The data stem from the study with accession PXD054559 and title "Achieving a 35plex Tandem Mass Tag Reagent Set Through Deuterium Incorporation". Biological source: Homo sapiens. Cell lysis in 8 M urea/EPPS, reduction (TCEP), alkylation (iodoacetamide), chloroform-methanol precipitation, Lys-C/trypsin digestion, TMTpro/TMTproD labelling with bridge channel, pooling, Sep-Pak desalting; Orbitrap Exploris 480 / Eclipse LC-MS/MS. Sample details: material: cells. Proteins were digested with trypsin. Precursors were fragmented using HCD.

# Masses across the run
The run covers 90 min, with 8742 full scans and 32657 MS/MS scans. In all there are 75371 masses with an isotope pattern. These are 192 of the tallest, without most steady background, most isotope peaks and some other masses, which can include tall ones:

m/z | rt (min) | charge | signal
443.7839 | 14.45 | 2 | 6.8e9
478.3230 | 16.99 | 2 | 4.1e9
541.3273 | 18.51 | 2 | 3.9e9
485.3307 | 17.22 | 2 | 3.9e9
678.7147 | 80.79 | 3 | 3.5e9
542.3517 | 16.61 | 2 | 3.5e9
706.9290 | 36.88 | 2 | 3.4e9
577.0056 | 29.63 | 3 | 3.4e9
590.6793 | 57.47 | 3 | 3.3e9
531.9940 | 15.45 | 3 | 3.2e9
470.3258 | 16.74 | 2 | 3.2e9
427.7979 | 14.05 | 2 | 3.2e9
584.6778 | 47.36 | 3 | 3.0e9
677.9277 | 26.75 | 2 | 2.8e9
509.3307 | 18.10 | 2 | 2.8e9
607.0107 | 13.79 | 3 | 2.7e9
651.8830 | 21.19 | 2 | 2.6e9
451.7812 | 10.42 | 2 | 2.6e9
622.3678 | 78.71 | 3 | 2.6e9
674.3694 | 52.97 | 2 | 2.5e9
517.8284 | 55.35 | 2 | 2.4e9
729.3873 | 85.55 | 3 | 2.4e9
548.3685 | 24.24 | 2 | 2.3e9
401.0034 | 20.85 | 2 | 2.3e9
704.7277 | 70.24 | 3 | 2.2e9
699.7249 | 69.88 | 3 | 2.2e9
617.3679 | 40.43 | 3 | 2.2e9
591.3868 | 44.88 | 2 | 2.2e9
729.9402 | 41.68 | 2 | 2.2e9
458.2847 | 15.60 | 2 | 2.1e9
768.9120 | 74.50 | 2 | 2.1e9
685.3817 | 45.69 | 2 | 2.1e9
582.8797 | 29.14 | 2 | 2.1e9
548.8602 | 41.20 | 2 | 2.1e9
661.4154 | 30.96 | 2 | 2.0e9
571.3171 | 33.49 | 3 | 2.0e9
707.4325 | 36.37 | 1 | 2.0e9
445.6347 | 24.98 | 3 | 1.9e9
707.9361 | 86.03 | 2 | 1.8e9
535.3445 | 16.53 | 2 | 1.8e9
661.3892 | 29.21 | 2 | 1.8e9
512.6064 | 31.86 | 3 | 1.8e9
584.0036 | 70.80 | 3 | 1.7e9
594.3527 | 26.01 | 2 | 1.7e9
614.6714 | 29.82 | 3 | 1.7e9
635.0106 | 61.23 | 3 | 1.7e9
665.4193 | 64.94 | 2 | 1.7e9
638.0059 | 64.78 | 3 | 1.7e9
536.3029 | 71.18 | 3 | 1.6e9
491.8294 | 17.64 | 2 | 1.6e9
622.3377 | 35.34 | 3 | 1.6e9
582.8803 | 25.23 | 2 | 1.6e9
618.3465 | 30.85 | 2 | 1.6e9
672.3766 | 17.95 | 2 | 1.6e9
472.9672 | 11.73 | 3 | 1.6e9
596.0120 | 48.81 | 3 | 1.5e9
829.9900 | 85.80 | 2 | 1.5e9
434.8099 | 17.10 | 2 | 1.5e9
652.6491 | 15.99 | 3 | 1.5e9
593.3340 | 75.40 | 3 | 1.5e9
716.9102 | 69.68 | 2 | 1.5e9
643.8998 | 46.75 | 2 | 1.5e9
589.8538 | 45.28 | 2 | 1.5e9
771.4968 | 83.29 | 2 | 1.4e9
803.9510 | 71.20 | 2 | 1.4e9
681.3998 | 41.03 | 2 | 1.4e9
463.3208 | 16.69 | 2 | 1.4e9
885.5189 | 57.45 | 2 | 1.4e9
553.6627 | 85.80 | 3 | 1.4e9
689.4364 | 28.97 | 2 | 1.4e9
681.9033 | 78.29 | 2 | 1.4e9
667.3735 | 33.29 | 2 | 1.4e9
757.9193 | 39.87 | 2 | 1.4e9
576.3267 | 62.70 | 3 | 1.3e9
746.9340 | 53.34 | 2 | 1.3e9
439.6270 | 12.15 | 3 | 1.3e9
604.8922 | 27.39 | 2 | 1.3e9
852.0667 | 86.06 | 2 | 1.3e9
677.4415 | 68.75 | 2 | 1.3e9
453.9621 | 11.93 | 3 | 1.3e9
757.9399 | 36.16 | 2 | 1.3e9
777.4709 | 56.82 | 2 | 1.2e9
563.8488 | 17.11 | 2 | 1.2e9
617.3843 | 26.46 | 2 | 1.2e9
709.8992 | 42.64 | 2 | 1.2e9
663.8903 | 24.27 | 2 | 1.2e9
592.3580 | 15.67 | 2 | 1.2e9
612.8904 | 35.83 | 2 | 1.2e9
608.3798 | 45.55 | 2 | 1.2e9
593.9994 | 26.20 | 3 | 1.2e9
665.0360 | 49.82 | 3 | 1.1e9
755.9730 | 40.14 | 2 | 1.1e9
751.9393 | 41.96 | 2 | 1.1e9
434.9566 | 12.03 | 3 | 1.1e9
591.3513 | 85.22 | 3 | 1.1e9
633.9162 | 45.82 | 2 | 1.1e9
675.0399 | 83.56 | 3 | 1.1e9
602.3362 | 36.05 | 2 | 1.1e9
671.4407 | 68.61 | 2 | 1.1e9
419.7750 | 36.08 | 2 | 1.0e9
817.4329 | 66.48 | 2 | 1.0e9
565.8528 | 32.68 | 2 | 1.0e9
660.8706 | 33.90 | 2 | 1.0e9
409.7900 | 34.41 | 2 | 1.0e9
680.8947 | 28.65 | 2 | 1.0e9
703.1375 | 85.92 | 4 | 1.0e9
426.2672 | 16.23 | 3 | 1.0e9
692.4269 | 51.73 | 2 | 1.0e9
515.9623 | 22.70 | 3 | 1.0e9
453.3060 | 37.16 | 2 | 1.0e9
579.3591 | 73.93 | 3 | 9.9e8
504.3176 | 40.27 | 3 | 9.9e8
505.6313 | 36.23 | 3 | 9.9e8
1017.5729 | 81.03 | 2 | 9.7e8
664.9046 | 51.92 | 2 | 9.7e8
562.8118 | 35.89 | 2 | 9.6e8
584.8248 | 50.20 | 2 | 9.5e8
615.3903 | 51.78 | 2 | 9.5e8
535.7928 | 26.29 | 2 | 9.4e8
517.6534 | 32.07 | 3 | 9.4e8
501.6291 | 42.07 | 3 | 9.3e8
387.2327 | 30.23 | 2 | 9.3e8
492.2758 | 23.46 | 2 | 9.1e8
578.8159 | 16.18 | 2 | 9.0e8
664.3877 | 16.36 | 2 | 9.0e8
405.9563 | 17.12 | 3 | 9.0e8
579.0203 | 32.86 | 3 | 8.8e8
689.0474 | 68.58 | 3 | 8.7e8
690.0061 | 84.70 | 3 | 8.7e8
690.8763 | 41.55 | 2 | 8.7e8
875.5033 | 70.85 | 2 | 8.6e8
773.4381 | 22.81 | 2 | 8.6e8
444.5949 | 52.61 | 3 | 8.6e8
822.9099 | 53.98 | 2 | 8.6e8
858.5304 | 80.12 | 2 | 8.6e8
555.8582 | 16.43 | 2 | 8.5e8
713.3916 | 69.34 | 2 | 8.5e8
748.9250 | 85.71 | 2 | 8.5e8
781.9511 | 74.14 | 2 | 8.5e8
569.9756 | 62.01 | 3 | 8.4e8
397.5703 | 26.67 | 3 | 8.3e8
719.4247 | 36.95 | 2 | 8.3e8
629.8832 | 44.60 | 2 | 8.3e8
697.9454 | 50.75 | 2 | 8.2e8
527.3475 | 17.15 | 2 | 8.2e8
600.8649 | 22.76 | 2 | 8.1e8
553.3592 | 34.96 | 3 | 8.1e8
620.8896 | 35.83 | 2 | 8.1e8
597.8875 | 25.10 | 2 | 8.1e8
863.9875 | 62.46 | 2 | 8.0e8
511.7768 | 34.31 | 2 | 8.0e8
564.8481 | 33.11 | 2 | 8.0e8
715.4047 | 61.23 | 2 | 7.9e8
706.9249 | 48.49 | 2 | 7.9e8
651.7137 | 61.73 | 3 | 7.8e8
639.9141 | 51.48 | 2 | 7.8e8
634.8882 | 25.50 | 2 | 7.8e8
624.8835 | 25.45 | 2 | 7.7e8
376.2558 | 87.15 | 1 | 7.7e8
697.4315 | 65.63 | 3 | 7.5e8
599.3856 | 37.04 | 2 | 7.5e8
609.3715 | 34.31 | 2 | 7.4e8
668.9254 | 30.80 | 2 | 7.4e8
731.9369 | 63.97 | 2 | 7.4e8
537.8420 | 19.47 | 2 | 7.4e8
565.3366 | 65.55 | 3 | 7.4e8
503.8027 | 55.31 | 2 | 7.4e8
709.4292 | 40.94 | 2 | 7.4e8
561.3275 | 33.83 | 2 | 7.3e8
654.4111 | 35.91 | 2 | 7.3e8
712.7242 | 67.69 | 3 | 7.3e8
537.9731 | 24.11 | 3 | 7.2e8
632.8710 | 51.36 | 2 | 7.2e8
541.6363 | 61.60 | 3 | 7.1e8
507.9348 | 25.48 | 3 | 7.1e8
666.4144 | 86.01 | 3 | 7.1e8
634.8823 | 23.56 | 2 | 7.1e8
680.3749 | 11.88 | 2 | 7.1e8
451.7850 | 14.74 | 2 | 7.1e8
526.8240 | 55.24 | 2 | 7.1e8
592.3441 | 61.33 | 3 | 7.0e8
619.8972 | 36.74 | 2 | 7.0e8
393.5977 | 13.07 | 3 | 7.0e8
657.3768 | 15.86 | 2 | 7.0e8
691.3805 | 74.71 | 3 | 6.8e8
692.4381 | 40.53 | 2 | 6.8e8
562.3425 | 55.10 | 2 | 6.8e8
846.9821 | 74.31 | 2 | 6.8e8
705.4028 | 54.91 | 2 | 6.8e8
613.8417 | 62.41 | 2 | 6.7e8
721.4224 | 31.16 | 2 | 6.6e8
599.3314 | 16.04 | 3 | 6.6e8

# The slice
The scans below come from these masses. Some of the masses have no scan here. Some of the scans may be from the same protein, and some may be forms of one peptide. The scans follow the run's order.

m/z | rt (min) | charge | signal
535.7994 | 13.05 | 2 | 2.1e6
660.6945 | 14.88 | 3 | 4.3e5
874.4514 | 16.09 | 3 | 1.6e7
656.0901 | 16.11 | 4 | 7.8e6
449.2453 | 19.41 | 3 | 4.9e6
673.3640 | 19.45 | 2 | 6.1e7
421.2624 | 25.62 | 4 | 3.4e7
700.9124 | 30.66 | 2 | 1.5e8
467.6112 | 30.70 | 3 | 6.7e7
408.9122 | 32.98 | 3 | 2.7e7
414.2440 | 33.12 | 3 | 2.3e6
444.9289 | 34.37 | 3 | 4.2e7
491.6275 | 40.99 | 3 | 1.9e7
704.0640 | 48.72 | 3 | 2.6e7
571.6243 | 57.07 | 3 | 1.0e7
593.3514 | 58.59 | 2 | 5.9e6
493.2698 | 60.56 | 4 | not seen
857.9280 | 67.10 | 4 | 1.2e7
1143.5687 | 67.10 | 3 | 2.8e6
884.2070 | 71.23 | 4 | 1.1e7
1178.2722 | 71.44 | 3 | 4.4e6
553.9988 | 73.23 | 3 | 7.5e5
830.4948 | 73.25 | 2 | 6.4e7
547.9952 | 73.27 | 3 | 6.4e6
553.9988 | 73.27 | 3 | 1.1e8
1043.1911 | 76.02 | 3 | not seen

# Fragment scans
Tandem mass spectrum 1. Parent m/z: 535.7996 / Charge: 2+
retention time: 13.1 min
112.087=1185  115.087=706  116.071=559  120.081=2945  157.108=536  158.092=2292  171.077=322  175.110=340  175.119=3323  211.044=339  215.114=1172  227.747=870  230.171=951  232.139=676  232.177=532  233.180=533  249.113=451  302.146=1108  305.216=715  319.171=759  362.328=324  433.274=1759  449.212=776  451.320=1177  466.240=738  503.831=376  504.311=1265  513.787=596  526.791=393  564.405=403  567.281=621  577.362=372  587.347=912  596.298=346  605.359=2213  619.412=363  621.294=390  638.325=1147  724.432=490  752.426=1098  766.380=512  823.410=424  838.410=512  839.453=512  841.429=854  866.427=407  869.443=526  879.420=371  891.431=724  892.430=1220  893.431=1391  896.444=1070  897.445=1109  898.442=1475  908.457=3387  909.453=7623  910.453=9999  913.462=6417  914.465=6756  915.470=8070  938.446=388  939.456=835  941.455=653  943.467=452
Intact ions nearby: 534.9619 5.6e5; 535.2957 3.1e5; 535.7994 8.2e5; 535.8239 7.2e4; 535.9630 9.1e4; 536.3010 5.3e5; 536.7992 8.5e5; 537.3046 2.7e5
Fragment assignments: immonium R-NH3 = 112.087; immonium F = 120.081; y1-H2O = 157.108; y1-NH3 = 158.092; y1 = 175.119; y2-NH3 = 215.114; y2 = 232.139; y3-NH3 = 302.146; cleaved tag = 305.216; y3 = 319.171; b1 = 433.274; y4-NH3 = 449.212; y4 = 466.240; b2 = 504.311; p-H2O++ = 526.791; y5 = 567.281; a3 = 577.362; b3-H2O = 587.347; b3 = 605.359; y6-NH3 = 621.294; y6 = 638.325; a4 = 724.432; b4 = 752.426; b5 = 839.453
First choice: [TMTpro]-QATFSGR
Confidence: secure

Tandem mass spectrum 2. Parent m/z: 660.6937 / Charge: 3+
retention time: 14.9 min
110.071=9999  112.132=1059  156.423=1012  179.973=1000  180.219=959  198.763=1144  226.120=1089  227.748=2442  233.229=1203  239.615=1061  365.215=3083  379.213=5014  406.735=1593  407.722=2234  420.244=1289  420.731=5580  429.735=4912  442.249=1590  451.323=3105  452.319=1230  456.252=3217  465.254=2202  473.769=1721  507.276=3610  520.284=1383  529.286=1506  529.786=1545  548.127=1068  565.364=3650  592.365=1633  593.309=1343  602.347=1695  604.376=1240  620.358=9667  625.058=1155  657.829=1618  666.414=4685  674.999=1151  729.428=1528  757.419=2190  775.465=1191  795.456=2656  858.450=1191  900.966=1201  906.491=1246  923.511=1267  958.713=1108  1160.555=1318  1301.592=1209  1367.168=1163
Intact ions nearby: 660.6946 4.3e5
Fragment assignments: immonium H = 110.071; b4++ = 379.213; b1 = 420.244; b5-H2O++ = 420.731; b5++ = 429.735; y1 = 451.323; b6-H2O++ = 456.252; b6++ = 465.254; b2 = 507.276; b7-H2O++ = 520.284; b7++ = 529.286; b7++ isotope = 529.786; y2 = 565.364; a3 = 592.365; b8++ = 593.309; b3-H2O = 602.347; b3 = 620.358; b9++ = 657.829; y3 = 666.414; a4 = 729.428; b4 = 757.419; y4 = 795.456; b5 = 858.450; y5-NH3 = 906.491; y5 = 923.511
First choice: [TMTpro]-DSLHTAQQETNK[TMTpro]
Confidence: secure

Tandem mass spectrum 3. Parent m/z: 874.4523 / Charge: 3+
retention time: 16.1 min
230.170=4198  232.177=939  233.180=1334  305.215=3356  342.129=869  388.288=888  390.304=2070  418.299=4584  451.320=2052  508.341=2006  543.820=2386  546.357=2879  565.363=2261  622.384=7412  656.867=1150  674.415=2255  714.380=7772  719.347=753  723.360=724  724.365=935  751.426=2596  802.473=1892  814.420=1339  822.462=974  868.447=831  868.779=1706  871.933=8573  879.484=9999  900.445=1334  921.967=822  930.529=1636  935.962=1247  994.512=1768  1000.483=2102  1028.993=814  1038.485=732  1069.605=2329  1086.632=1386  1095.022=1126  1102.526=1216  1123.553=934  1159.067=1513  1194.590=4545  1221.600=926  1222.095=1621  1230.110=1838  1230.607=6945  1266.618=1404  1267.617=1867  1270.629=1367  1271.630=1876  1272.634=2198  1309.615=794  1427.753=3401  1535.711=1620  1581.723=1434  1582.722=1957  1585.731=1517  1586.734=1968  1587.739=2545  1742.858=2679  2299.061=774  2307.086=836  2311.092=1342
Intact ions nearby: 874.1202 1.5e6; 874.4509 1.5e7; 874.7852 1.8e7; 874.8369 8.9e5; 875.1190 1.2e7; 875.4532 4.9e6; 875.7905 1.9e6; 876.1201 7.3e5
Fragment assignments: cleaved tag = 305.215; PED internal = 342.129; a1 = 390.304; b1 = 418.299; y1 = 451.320; y2 = 508.341; b6++ = 543.820; b2 = 546.357; y3 = 565.363; y4 = 622.384; b8++ = 656.867; b3 = 674.415; b9++ = 714.380; y5 = 751.426; b4 = 802.473; b11++ = 814.420; y6 = 822.462; p-H2O+++ = 868.447; p-NH3+++ = 868.779; b12++ = 871.933; y7 = 879.484; b13++ = 900.445; b5 = 930.529; b14++ = 935.962; y8 = 994.512; b15++ = 1000.483; b16++ = 1028.993; b6-NH3 = 1069.605; b6 = 1086.632; y18++ = 1102.526; y9 = 1123.553; y10 = 1194.590; y11 = 1309.615; b9 = 1427.753; y13 = 1535.711; b12 = 1742.858
First choice: [TMTpro]-LQQQQRPEDAEDGAEGGGK[TMTpro]
Confidence: secure

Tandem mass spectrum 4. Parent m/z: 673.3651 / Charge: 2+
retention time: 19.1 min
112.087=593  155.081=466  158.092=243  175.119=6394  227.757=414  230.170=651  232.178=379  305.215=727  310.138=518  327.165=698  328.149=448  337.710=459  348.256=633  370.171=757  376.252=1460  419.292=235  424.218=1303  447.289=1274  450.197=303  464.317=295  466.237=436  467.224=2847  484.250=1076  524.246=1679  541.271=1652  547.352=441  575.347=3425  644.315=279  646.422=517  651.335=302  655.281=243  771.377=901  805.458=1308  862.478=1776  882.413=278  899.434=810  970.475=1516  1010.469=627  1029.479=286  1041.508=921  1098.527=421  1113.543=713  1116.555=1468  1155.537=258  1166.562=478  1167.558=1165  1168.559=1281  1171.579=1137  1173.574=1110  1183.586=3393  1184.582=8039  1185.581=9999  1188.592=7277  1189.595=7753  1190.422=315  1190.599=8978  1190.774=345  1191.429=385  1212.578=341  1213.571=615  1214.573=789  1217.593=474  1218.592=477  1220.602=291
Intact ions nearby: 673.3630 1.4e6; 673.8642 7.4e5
Fragment assignments: immonium R-NH3 = 112.087; y1-NH3 = 158.092; y1 = 175.119; cleaved tag = 305.215; PPD internal = 310.138; y6-NH3++ = 328.149; a1 = 348.256; y3-NH3 = 370.171; b1 = 376.252; a2 = 419.292; b2 = 447.289; y4-H2O = 466.237; y4-NH3 = 467.224; y4 = 484.250; y5-NH3 = 524.246; y5 = 541.271; a3 = 547.352; b3 = 575.347; y6-NH3 = 655.281; y7 = 771.377; b5 = 805.458; b6 = 862.478; y8-NH3 = 882.413; y8 = 899.434; y9 = 970.475
First choice: [TMTpro]-AAQVMGPPDR
Confidence: secure

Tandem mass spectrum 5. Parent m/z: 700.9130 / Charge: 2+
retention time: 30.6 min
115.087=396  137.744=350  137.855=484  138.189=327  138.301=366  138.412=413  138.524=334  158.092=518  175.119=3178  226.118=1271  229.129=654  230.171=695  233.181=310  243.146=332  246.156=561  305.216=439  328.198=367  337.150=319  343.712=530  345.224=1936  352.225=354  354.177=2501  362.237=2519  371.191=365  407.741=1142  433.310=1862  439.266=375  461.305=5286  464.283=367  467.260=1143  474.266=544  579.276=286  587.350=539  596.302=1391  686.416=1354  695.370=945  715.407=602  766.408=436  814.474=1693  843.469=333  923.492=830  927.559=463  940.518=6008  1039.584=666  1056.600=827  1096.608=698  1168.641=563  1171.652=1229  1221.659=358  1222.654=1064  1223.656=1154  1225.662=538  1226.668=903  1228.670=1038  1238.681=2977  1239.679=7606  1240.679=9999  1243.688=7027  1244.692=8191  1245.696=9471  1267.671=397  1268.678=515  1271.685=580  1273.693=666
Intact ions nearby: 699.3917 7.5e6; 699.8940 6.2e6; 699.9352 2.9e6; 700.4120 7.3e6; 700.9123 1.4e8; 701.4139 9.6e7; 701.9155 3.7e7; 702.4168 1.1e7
Fragment assignments: y1-NH3 = 158.092; y1 = 175.119; y2-NH3 = 229.129; y2 = 246.156; cleaved tag = 305.216; y3-NH3 = 328.198; y3 = 345.224; PQQ internal = 354.177; b1 = 362.237; QIE internal = 371.191; a2 = 433.310; b2 = 461.305; PQQI internal = 467.260; y4 = 474.266; y5 = 587.350; PQQIE internal = 596.302; b4 = 686.416; PQQIEV internal = 695.370; y6 = 715.407; b5 = 814.474; y7 = 843.469; y8-NH3 = 923.492; b6 = 927.559; y8 = 940.518; y9 = 1039.584; b7 = 1056.600
First choice: [TMTpro]-GVPQQIEVAR
Confidence: secure

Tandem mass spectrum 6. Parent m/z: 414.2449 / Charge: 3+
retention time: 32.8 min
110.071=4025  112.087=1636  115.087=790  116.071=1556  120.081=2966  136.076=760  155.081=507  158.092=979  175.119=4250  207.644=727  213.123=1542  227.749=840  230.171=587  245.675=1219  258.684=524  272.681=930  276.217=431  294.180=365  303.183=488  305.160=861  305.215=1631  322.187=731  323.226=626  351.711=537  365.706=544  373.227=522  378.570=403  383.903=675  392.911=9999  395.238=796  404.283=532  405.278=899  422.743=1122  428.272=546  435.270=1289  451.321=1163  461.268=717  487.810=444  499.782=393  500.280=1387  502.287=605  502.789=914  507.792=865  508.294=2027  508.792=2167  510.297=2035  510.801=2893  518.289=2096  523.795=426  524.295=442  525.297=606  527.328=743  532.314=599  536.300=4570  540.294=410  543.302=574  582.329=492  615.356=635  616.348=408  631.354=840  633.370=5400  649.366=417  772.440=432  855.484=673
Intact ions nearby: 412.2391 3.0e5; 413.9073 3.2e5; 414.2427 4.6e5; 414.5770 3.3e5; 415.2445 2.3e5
Fragment assignments: immonium R-NH3 = 112.087; immonium F = 120.081; y1-NH3 = 158.092; y1 = 175.119; y2-NH3 = 305.160; cleaved tag = 305.215; y2 = 322.187; p-CH4SO+++ = 392.911; y6++ = 395.238; y3 = 435.270; y5-H2O = 615.356; y5-NH3 = 616.348; y5 = 633.370; y6-NH3 = 772.440
First choice: [TMTpro]-M[Oxidation]RPTLFR
Confidence: secure

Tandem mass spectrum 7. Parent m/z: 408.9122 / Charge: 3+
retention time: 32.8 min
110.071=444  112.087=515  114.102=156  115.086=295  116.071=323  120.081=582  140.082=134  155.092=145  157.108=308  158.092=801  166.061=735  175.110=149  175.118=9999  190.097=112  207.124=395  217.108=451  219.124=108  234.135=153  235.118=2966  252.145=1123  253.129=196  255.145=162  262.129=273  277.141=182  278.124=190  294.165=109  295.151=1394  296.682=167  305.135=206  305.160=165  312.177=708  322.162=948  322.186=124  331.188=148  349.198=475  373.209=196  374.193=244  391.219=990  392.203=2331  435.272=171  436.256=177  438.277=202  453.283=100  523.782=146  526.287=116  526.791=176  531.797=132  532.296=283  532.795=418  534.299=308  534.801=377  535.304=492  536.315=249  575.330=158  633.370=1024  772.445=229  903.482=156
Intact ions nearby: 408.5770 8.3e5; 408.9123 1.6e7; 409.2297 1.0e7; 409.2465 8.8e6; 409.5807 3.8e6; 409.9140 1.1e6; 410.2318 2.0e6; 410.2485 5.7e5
Compared with scan 6, the neutral mass is about 16.00 Da lighter. Recurring here: scan 6's y1, y2, y3 and y5.
Fragment assignments: immonium R-NH3 = 112.087; immonium F = 120.081; y1-H2O = 157.108; y1-NH3 = 158.092; y1 = 175.118; b2++ = 296.682; y2-NH3 = 305.160; y2 = 322.186; y3 = 435.272; b1 = 436.256; y4 = 536.315; b2-NH3 = 575.330; y5 = 633.370; b4-H2O = 772.445
First choice: [TMTpro]-MRPTLFR
Confidence: secure

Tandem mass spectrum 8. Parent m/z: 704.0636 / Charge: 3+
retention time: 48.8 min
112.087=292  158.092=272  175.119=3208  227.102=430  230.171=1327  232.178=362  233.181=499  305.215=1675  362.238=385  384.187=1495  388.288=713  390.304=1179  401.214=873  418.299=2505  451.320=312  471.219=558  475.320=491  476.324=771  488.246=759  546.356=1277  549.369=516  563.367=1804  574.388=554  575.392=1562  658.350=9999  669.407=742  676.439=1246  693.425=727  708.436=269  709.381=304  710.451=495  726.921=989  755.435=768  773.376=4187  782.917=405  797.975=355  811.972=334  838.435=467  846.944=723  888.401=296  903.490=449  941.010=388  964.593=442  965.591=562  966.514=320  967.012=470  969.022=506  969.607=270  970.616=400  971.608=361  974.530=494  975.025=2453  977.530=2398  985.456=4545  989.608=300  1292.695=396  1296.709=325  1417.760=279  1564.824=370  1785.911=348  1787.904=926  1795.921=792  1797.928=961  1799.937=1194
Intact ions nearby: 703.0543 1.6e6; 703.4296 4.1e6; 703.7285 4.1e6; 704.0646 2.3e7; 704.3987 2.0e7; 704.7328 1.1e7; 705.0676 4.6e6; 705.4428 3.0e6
Fragment assignments: immonium R-NH3 = 112.087; y1-NH3 = 158.092; y1 = 175.119; PE internal = 227.102; cleaved tag = 305.215; y3-NH3 = 384.187; a1 = 390.304; y3 = 401.214; b1 = 418.299; y4-NH3 = 471.219; y4 = 488.246; b2 = 546.356; b4++ = 563.367; y6 = 658.350; b6++ = 669.407; b3 = 693.425; QFK[TMTpro] internal = 708.436; y10++ = 709.381; b7++ = 726.921; b8++ = 755.435; y7 = 773.376; y11++ = 782.917; b9++ = 811.972; y12-NH3++ = 838.435; y12++ = 846.944; y8 = 888.401; y9 = 985.456; y10 = 1417.760; y11 = 1564.824
First choice: [TMTpro]-IQFK[TMTpro]PDDGISPER
Confidence: secure

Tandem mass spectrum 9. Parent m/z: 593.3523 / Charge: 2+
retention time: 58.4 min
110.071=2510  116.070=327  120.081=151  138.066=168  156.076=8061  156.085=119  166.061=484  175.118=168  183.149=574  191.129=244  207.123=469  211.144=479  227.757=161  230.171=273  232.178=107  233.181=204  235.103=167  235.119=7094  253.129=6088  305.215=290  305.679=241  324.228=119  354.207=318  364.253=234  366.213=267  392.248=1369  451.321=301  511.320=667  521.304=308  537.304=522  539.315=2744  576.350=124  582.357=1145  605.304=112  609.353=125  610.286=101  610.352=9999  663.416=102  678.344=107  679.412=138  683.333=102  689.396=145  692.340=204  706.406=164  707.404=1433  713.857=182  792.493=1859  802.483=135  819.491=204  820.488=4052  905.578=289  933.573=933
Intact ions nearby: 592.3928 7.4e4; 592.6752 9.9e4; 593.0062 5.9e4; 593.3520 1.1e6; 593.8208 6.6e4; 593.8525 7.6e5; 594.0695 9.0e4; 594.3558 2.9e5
Fragment assignments: immonium H = 110.071; immonium F = 120.081; y1-H2O = 138.066; y1 = 156.076; PI-CO internal = 183.149; PI internal = 211.144; y2-H2O = 235.119; y2 = 253.129; cleaved tag = 305.215; PIL internal = 324.228; a1 = 364.253; y3 = 366.213; b1 = 392.248; a2 = 511.320; b2-H2O = 521.304; b2 = 539.315; y5 = 576.350; a3 = 582.357; b3 = 610.352; a4 = 679.412; b4-H2O = 689.396; b4 = 707.404; a5 = 792.493; b5-H2O = 802.483; b5 = 820.488; a6 = 905.578; b6 = 933.573
First choice: [TMTpro]-SFAPILPH
Confidence: secure

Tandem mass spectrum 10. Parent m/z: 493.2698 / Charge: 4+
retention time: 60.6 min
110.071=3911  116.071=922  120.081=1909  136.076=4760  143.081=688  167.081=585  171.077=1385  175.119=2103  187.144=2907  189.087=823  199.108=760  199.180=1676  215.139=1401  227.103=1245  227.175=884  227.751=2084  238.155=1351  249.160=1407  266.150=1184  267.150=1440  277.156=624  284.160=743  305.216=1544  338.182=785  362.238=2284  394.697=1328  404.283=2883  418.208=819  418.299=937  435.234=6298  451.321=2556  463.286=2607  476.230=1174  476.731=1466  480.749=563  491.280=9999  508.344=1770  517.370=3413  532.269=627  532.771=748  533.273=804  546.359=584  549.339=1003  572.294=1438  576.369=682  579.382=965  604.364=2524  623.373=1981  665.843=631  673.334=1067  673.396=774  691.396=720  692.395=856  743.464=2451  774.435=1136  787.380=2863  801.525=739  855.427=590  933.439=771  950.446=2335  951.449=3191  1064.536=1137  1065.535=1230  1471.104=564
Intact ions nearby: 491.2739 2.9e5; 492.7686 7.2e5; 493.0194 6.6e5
Fragment assignments: immonium H = 110.071; immonium Y = 136.076; ST-H2O internal = 171.077; y1 = 175.119; TL-CO internal = 187.144; ST internal = 189.087; LL-CO internal = 199.180; TL internal = 215.139; LL internal = 227.175; LY-CO internal = 249.160; LY internal = 277.156; cleaved tag = 305.216; y2 = 338.182; b1 = 362.238; y3-NH3 = 418.208; y3 = 435.234; a2 = 463.286; b2 = 491.280; y8++ = 532.269; y8++ isotope = 532.771; y8++ 2nd isotope = 533.273; y4 = 572.294; a3 = 576.369; b3 = 604.364; y5 = 673.334; b4-H2O = 673.396; b4 = 691.396; b4 isotope = 692.395; b5-H2O = 774.435; y6 = 787.380; y7 = 950.446; y7 isotope = 951.449
First choice: [TMTpro]-GELSTLLYNTHPYR at M+2
Confidence: secure

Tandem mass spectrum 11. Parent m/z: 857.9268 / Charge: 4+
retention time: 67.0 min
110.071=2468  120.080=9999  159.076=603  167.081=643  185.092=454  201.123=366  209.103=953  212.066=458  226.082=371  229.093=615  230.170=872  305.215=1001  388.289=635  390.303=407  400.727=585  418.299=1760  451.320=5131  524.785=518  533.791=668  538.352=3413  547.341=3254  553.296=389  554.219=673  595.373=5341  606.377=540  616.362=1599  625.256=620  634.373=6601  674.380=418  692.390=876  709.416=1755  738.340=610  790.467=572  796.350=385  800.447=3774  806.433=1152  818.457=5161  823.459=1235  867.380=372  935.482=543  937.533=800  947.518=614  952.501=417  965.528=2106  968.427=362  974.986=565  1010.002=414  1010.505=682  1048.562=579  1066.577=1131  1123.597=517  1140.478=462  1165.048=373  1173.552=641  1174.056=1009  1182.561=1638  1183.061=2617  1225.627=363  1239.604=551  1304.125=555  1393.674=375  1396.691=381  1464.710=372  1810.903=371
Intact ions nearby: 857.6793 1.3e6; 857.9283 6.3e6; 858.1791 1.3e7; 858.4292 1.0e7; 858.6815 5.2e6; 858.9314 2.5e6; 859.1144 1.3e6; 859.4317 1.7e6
Fragment assignments: immonium H = 110.071; immonium F = 120.080; TG internal = 159.076; SP-H2O internal = 167.081; SP internal = 185.092; AH internal = 209.103; NN internal = 229.093; cleaved tag = 305.215; a1 = 390.303; b1 = 418.299; y1 = 451.320; y7-NH3++ = 524.785; y2 = 538.352; b2 = 547.341; y3 = 595.373; a3 = 606.377; b3-H2O = 616.362; b3 = 634.373; y4-NH3 = 692.390; y4 = 709.416; a5 = 790.467; b5-H2O = 800.447; y5-NH3 = 806.433; b5 = 818.457; y5 = 823.459; y6-NH3 = 935.482; a6 = 937.533; b6-H2O = 947.518; y6 = 952.501; b6 = 965.528; b17++ = 1010.002; b17++ isotope = 1010.505; b7-H2O = 1048.562; b7 = 1066.577; b8 = 1123.597; b20-H2O++ = 1173.552; b20-H2O++ isotope = 1174.056; b20++ = 1182.561; b20++ isotope = 1183.061; y10-NH3 = 1393.674; b11 = 1396.691; y11-NH3 = 1464.710; b15 = 1810.903
First choice: [TMTpro]-LESPSFTGTGDTEIAHATEDLENNGSK[TMTpro]
Confidence: secure

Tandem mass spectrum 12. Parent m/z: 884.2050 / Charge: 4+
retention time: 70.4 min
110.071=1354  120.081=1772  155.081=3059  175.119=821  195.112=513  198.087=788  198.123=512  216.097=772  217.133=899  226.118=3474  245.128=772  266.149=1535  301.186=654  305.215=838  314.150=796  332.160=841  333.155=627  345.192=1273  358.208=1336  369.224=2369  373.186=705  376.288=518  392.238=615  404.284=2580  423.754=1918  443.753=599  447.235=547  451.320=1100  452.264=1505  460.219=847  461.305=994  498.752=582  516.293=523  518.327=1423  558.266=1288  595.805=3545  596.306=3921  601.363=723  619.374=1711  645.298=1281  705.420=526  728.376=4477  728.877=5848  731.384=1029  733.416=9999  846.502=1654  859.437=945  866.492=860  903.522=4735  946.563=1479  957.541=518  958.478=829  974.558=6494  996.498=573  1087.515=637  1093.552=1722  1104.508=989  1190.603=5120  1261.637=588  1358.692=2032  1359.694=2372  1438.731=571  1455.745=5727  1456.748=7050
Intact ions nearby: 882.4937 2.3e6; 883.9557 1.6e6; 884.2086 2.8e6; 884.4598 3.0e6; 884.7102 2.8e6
Fragment assignments: immonium H = 110.071; immonium F = 120.081; PG internal = 155.081; y1 = 175.119; PP internal = 195.112; TN-H2O internal = 198.087; TN internal = 216.097; PF-CO internal = 217.133; GAP internal = 226.118; PF internal = 245.128; PPA internal = 266.149; cleaved tag = 305.215; SPF-H2O internal = 314.150; SPF internal = 332.160; FGQ internal = 333.155; y3 = 369.224; PGAF internal = 373.186; a1 = 376.288; b1 = 404.284; QSPF internal = 460.219; b2 = 461.305; y8++ = 498.752; y4 = 516.293; b3 = 518.327; PGAFGQ internal = 558.266; y10++ = 595.805; y10++ isotope = 596.306; b4-H2O = 601.363; b4 = 619.374; a5 = 705.420; y13++ = 728.376; y13++ isotope = 728.877; y6 = 731.384; b5 = 733.416; b6 = 846.502; y7 = 859.437; b7 = 903.522; a8 = 946.563; b8-NH3 = 957.541; y17++ = 958.478; b8 = 974.558; y8 = 996.498; y9 = 1093.552; y10 = 1190.603; y11 = 1261.637; y12 = 1358.692; y12 isotope = 1359.694; y13-NH3 = 1438.731; y13 = 1455.745; y13 isotope = 1456.748
First choice: [TMTpro]-VGGTNLGAPGAFGQSPFSQ[Deamidated]PPAPPHQNTFPPR
Confidence: uncertain
Alternatives: [TMTpro]-VGGTNLGAPGAFGQSPFSQPPAPPHQNTFPPR at M+1 - uncertain; [TMTpro]-VGGTNLGAPGAFGQ[Deamidated]SPFSQPPAPPHQNTFPPR - outside chance

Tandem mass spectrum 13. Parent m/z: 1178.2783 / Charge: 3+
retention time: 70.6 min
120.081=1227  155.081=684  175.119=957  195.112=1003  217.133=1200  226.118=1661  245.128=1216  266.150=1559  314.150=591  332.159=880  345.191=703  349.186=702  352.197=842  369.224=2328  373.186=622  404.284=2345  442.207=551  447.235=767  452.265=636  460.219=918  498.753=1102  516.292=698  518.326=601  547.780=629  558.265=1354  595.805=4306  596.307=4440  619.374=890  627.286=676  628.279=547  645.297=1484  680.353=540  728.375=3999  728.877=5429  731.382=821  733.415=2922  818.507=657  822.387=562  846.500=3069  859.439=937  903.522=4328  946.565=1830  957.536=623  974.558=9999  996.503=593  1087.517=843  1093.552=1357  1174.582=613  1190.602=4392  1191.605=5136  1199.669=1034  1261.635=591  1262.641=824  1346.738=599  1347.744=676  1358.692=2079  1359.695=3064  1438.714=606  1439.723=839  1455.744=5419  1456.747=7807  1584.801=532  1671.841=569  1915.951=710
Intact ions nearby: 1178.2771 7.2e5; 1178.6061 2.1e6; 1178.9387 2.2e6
Fragment assignments: immonium F = 120.081; PG internal = 155.081; y1 = 175.119; PP internal = 195.112; PF-CO internal = 217.133; QP internal = 226.118; PF internal = 245.128; PPA internal = 266.150; SPF-H2O internal = 314.150; SPF internal = 332.159; y3-NH3 = 352.197; y3 = 369.224; PGAF internal = 373.186; b1 = 404.284; QSPF internal = 460.219; y8++ = 498.753; y4 = 516.292; b3 = 518.326; PGAFGQ internal = 558.265; y10++ = 595.805; y10++ isotope = 596.307; b4 = 619.374; y13++ = 728.375; y13++ isotope = 728.877; y6 = 731.382; b5 = 733.415; a6 = 818.507; b6 = 846.500; y7 = 859.439; b7 = 903.522; a8 = 946.565; b8-NH3 = 957.536; b8 = 974.558; y8 = 996.503; y9 = 1093.552; y10 = 1190.602; y10 isotope = 1191.605; b11 = 1199.669; y11 = 1261.635; y11 isotope = 1262.641; b12 = 1346.738; b12 isotope = 1347.744; y12 = 1358.692; y12 isotope = 1359.695; y13-NH3 = 1438.714; y13-NH3 isotope = 1439.723; y13 = 1455.744; y13 isotope = 1456.747
First choice: [TMTpro]-VGGTNLGAPGAFGQSPFSQPPAPPHQNTFPPR
Confidence: secure

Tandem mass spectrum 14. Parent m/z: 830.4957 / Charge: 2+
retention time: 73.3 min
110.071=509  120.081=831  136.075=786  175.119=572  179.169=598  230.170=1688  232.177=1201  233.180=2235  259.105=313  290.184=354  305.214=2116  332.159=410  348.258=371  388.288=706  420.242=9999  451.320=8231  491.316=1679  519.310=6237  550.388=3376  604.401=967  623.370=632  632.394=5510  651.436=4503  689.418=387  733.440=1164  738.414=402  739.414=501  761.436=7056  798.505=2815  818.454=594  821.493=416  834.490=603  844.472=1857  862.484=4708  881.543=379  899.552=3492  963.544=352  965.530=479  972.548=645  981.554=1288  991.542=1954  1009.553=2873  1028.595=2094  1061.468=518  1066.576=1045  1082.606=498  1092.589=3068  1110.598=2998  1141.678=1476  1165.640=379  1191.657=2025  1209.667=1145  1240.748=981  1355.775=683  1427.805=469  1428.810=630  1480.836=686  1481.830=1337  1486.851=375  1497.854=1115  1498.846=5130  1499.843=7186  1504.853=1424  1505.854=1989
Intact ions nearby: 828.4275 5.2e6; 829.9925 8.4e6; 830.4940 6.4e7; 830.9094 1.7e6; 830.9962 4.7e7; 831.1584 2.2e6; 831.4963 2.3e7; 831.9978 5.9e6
Fragment assignments: immonium F = 120.081; cleaved tag = 305.214; b1 = 420.242; y1 = 451.320; a2 = 491.316; b2 = 519.310; y2 = 550.388; a3 = 604.401; b3 = 632.394; y3 = 651.436; a4 = 733.440; b4 = 761.436; y4 = 798.505; p-H2O++ = 821.493; a5 = 834.490; b5-H2O = 844.472; b5 = 862.484; y5-H2O = 881.543; y5 = 899.552; a6 = 981.554; b6-H2O = 991.542; b6 = 1009.553; y6 = 1028.595; a7 = 1082.606; b7-H2O = 1092.589; b7 = 1110.598; y7 = 1141.678; b8-H2O = 1191.657; b8 = 1209.667; y8 = 1240.748
First choice: [TMTpro]-DVLETFTVK[TMTpro]
Confidence: secure

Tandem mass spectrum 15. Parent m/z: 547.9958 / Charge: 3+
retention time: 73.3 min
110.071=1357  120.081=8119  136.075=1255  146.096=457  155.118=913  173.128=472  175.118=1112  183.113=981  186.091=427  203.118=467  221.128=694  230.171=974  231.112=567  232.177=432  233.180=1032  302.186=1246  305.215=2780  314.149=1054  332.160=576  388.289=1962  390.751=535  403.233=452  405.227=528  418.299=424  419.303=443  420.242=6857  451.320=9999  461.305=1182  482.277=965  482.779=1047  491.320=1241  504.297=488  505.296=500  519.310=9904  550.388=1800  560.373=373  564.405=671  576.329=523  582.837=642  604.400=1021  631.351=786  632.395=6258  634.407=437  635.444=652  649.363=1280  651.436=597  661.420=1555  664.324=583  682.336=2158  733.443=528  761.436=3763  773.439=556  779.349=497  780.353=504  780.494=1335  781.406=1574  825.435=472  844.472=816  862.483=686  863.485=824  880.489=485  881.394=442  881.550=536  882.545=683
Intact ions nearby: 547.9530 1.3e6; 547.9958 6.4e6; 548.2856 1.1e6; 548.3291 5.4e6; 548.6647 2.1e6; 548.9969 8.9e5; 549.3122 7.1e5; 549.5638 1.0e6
Fragment assignments: immonium F = 120.081; T[Dehydrated]V-CO internal = 155.118; T[Dehydrated]V internal = 183.113; FT[Dehydrated]-CO internal = 203.118; FT[Dehydrated] internal = 231.112; cleaved tag = 305.215; TFT[Dehydrated]-H2O internal = 314.149; TFT[Dehydrated] internal = 332.160; y4++ = 390.751; b1 = 420.242; y1 = 451.320; a2 = 491.320; b2 = 519.310; y2 = 550.388; a3 = 604.400; b3 = 632.395; a4 = 733.443; b4 = 761.436; y4 = 780.494; b5-H2O = 844.472; b5 = 862.483; y5 = 881.550
First choice: [TMTpro]-DVLETFT[Dehydrated]VK[TMTpro]
Confidence: uncertain
Alternatives: [TMTpro]-DVLET[Dehydrated]FTVK[TMTpro] - outside chance

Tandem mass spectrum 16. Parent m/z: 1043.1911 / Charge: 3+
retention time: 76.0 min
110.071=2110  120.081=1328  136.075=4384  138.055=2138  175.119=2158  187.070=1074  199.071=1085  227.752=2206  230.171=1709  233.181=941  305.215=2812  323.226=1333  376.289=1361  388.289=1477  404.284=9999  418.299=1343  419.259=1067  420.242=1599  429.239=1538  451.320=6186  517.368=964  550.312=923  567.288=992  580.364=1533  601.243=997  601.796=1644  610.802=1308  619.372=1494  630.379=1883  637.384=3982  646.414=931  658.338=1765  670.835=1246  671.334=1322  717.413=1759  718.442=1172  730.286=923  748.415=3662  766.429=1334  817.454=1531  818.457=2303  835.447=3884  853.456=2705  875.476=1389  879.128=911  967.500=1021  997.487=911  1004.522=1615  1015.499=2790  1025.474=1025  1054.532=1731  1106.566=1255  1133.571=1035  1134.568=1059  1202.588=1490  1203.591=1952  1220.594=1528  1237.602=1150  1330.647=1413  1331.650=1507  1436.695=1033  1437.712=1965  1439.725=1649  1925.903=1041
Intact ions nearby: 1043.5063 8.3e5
Fragment assignments: immonium F = 120.081; immonium Y = 136.075; GE internal = 187.070; cleaved tag = 305.215; a1 = 376.289; b1 = 404.284; y1 = 451.320; y2 = 580.364; PESTGE internal = 601.243; y3-H2O = 619.372; b3 = 630.379; y3 = 637.384; b4 = 717.413; y4-H2O = 748.415; y4 = 766.429; b5 = 818.457; y5-H2O = 835.447; y5 = 853.456; b6 = 875.476; y6 = 967.500; b7 = 1004.522; y7 = 1054.532; b8 = 1133.571; b8 isotope = 1134.568; b9-H2O = 1202.588; b9-H2O isotope = 1203.591; b9 = 1220.594; y9 = 1330.647; y9 isotope = 1331.650
First choice: [TMTpro]-VPESTGEESLSTYIFESNSEGEK[TMTpro]
Confidence: secure

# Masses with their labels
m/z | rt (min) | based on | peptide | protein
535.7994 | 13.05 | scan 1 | [TMTpro]-QATFSGR | MGA
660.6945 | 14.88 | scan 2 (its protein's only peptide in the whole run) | [TMTpro]-DSLHTAQQETNK[TMTpro] | TSNARE1 (rests on one peptide)
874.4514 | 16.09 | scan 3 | [TMTpro]-LQQQQRPEDAEDGAEGGGK[TMTpro] | NSUN2
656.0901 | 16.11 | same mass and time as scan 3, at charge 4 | [TMTpro]-LQQQQRPEDAEDGAEGGGK[TMTpro] | NSUN2
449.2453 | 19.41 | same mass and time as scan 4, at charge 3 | [TMTpro]-AAQVMGPPDR | FUBP3
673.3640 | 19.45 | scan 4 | [TMTpro]-AAQVMGPPDR | FUBP3
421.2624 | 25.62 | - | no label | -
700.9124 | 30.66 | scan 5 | [TMTpro]-GVPQQIEVAR | FUBP3
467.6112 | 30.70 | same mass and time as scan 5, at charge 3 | [TMTpro]-GVPQQIEVAR | FUBP3
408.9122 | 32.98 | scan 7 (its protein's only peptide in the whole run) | [TMTpro]-MRPTLFR | GGA1 (rests on one peptide)
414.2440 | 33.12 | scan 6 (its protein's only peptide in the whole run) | [TMTpro]-M[Oxidation]RPTLFR | GGA1 (rests on one peptide)
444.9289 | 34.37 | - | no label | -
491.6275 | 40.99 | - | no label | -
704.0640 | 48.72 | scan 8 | [TMTpro]-IQFK[TMTpro]PDDGISPER | FUBP3
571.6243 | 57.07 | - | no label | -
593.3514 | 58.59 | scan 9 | [TMTpro]-SFAPILPH | IARS2
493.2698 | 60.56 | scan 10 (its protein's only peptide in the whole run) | [TMTpro]-GELSTLLYNTHPYR at M+2 | PIGT (rests on one peptide)
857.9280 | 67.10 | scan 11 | [TMTpro]-LESPSFTGTGDTEIAHATEDLENNGSK[TMTpro] | NSUN2
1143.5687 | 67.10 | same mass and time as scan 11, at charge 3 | [TMTpro]-LESPSFTGTGDTEIAHATEDLENNGSK[TMTpro] | NSUN2
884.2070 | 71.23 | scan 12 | [TMTpro]-VGGTNLGAPGAFGQSPFSQ[Deamidated]PPAPPHQNTFPPR (modification uncertain) | FUBP3
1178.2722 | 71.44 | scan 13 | [TMTpro]-VGGTNLGAPGAFGQSPFSQPPAPPHQNTFPPR | FUBP3
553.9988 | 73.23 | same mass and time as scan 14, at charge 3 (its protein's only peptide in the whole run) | [TMTpro]-DVLETFTVK[TMTpro] | CD9 (rests on one peptide)
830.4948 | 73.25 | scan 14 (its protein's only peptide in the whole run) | [TMTpro]-DVLETFTVK[TMTpro] | CD9 (rests on one peptide)
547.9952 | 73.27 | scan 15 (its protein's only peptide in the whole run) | [TMTpro]-DVLETFT[Dehydrated]VK[TMTpro] (only a guess) | CD9, if the peptide is right (rests on one peptide)
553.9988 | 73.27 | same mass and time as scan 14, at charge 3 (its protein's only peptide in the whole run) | [TMTpro]-DVLETFTVK[TMTpro] | CD9 (rests on one peptide)
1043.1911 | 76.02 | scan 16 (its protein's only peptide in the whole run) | [TMTpro]-VPESTGEESLSTYIFESNSEGEK[TMTpro] | APPL2 (rests on one peptide)

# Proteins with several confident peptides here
- Scans 3 and 11: 2 peptides of RNA cytosine C(5)-methyltransferase NSUN2 (NSUN2, Q08J23). These scans cover residues 10-28 and 471-497 of its 767 residues.
- Scans 4, 5, 8, 12 and 13: 4 peptides of Far upstream element-binding protein 3 (FUBP3, Q96I24). These scans cover residues 287-309, 409-418 and 425-456 of its 572 residues.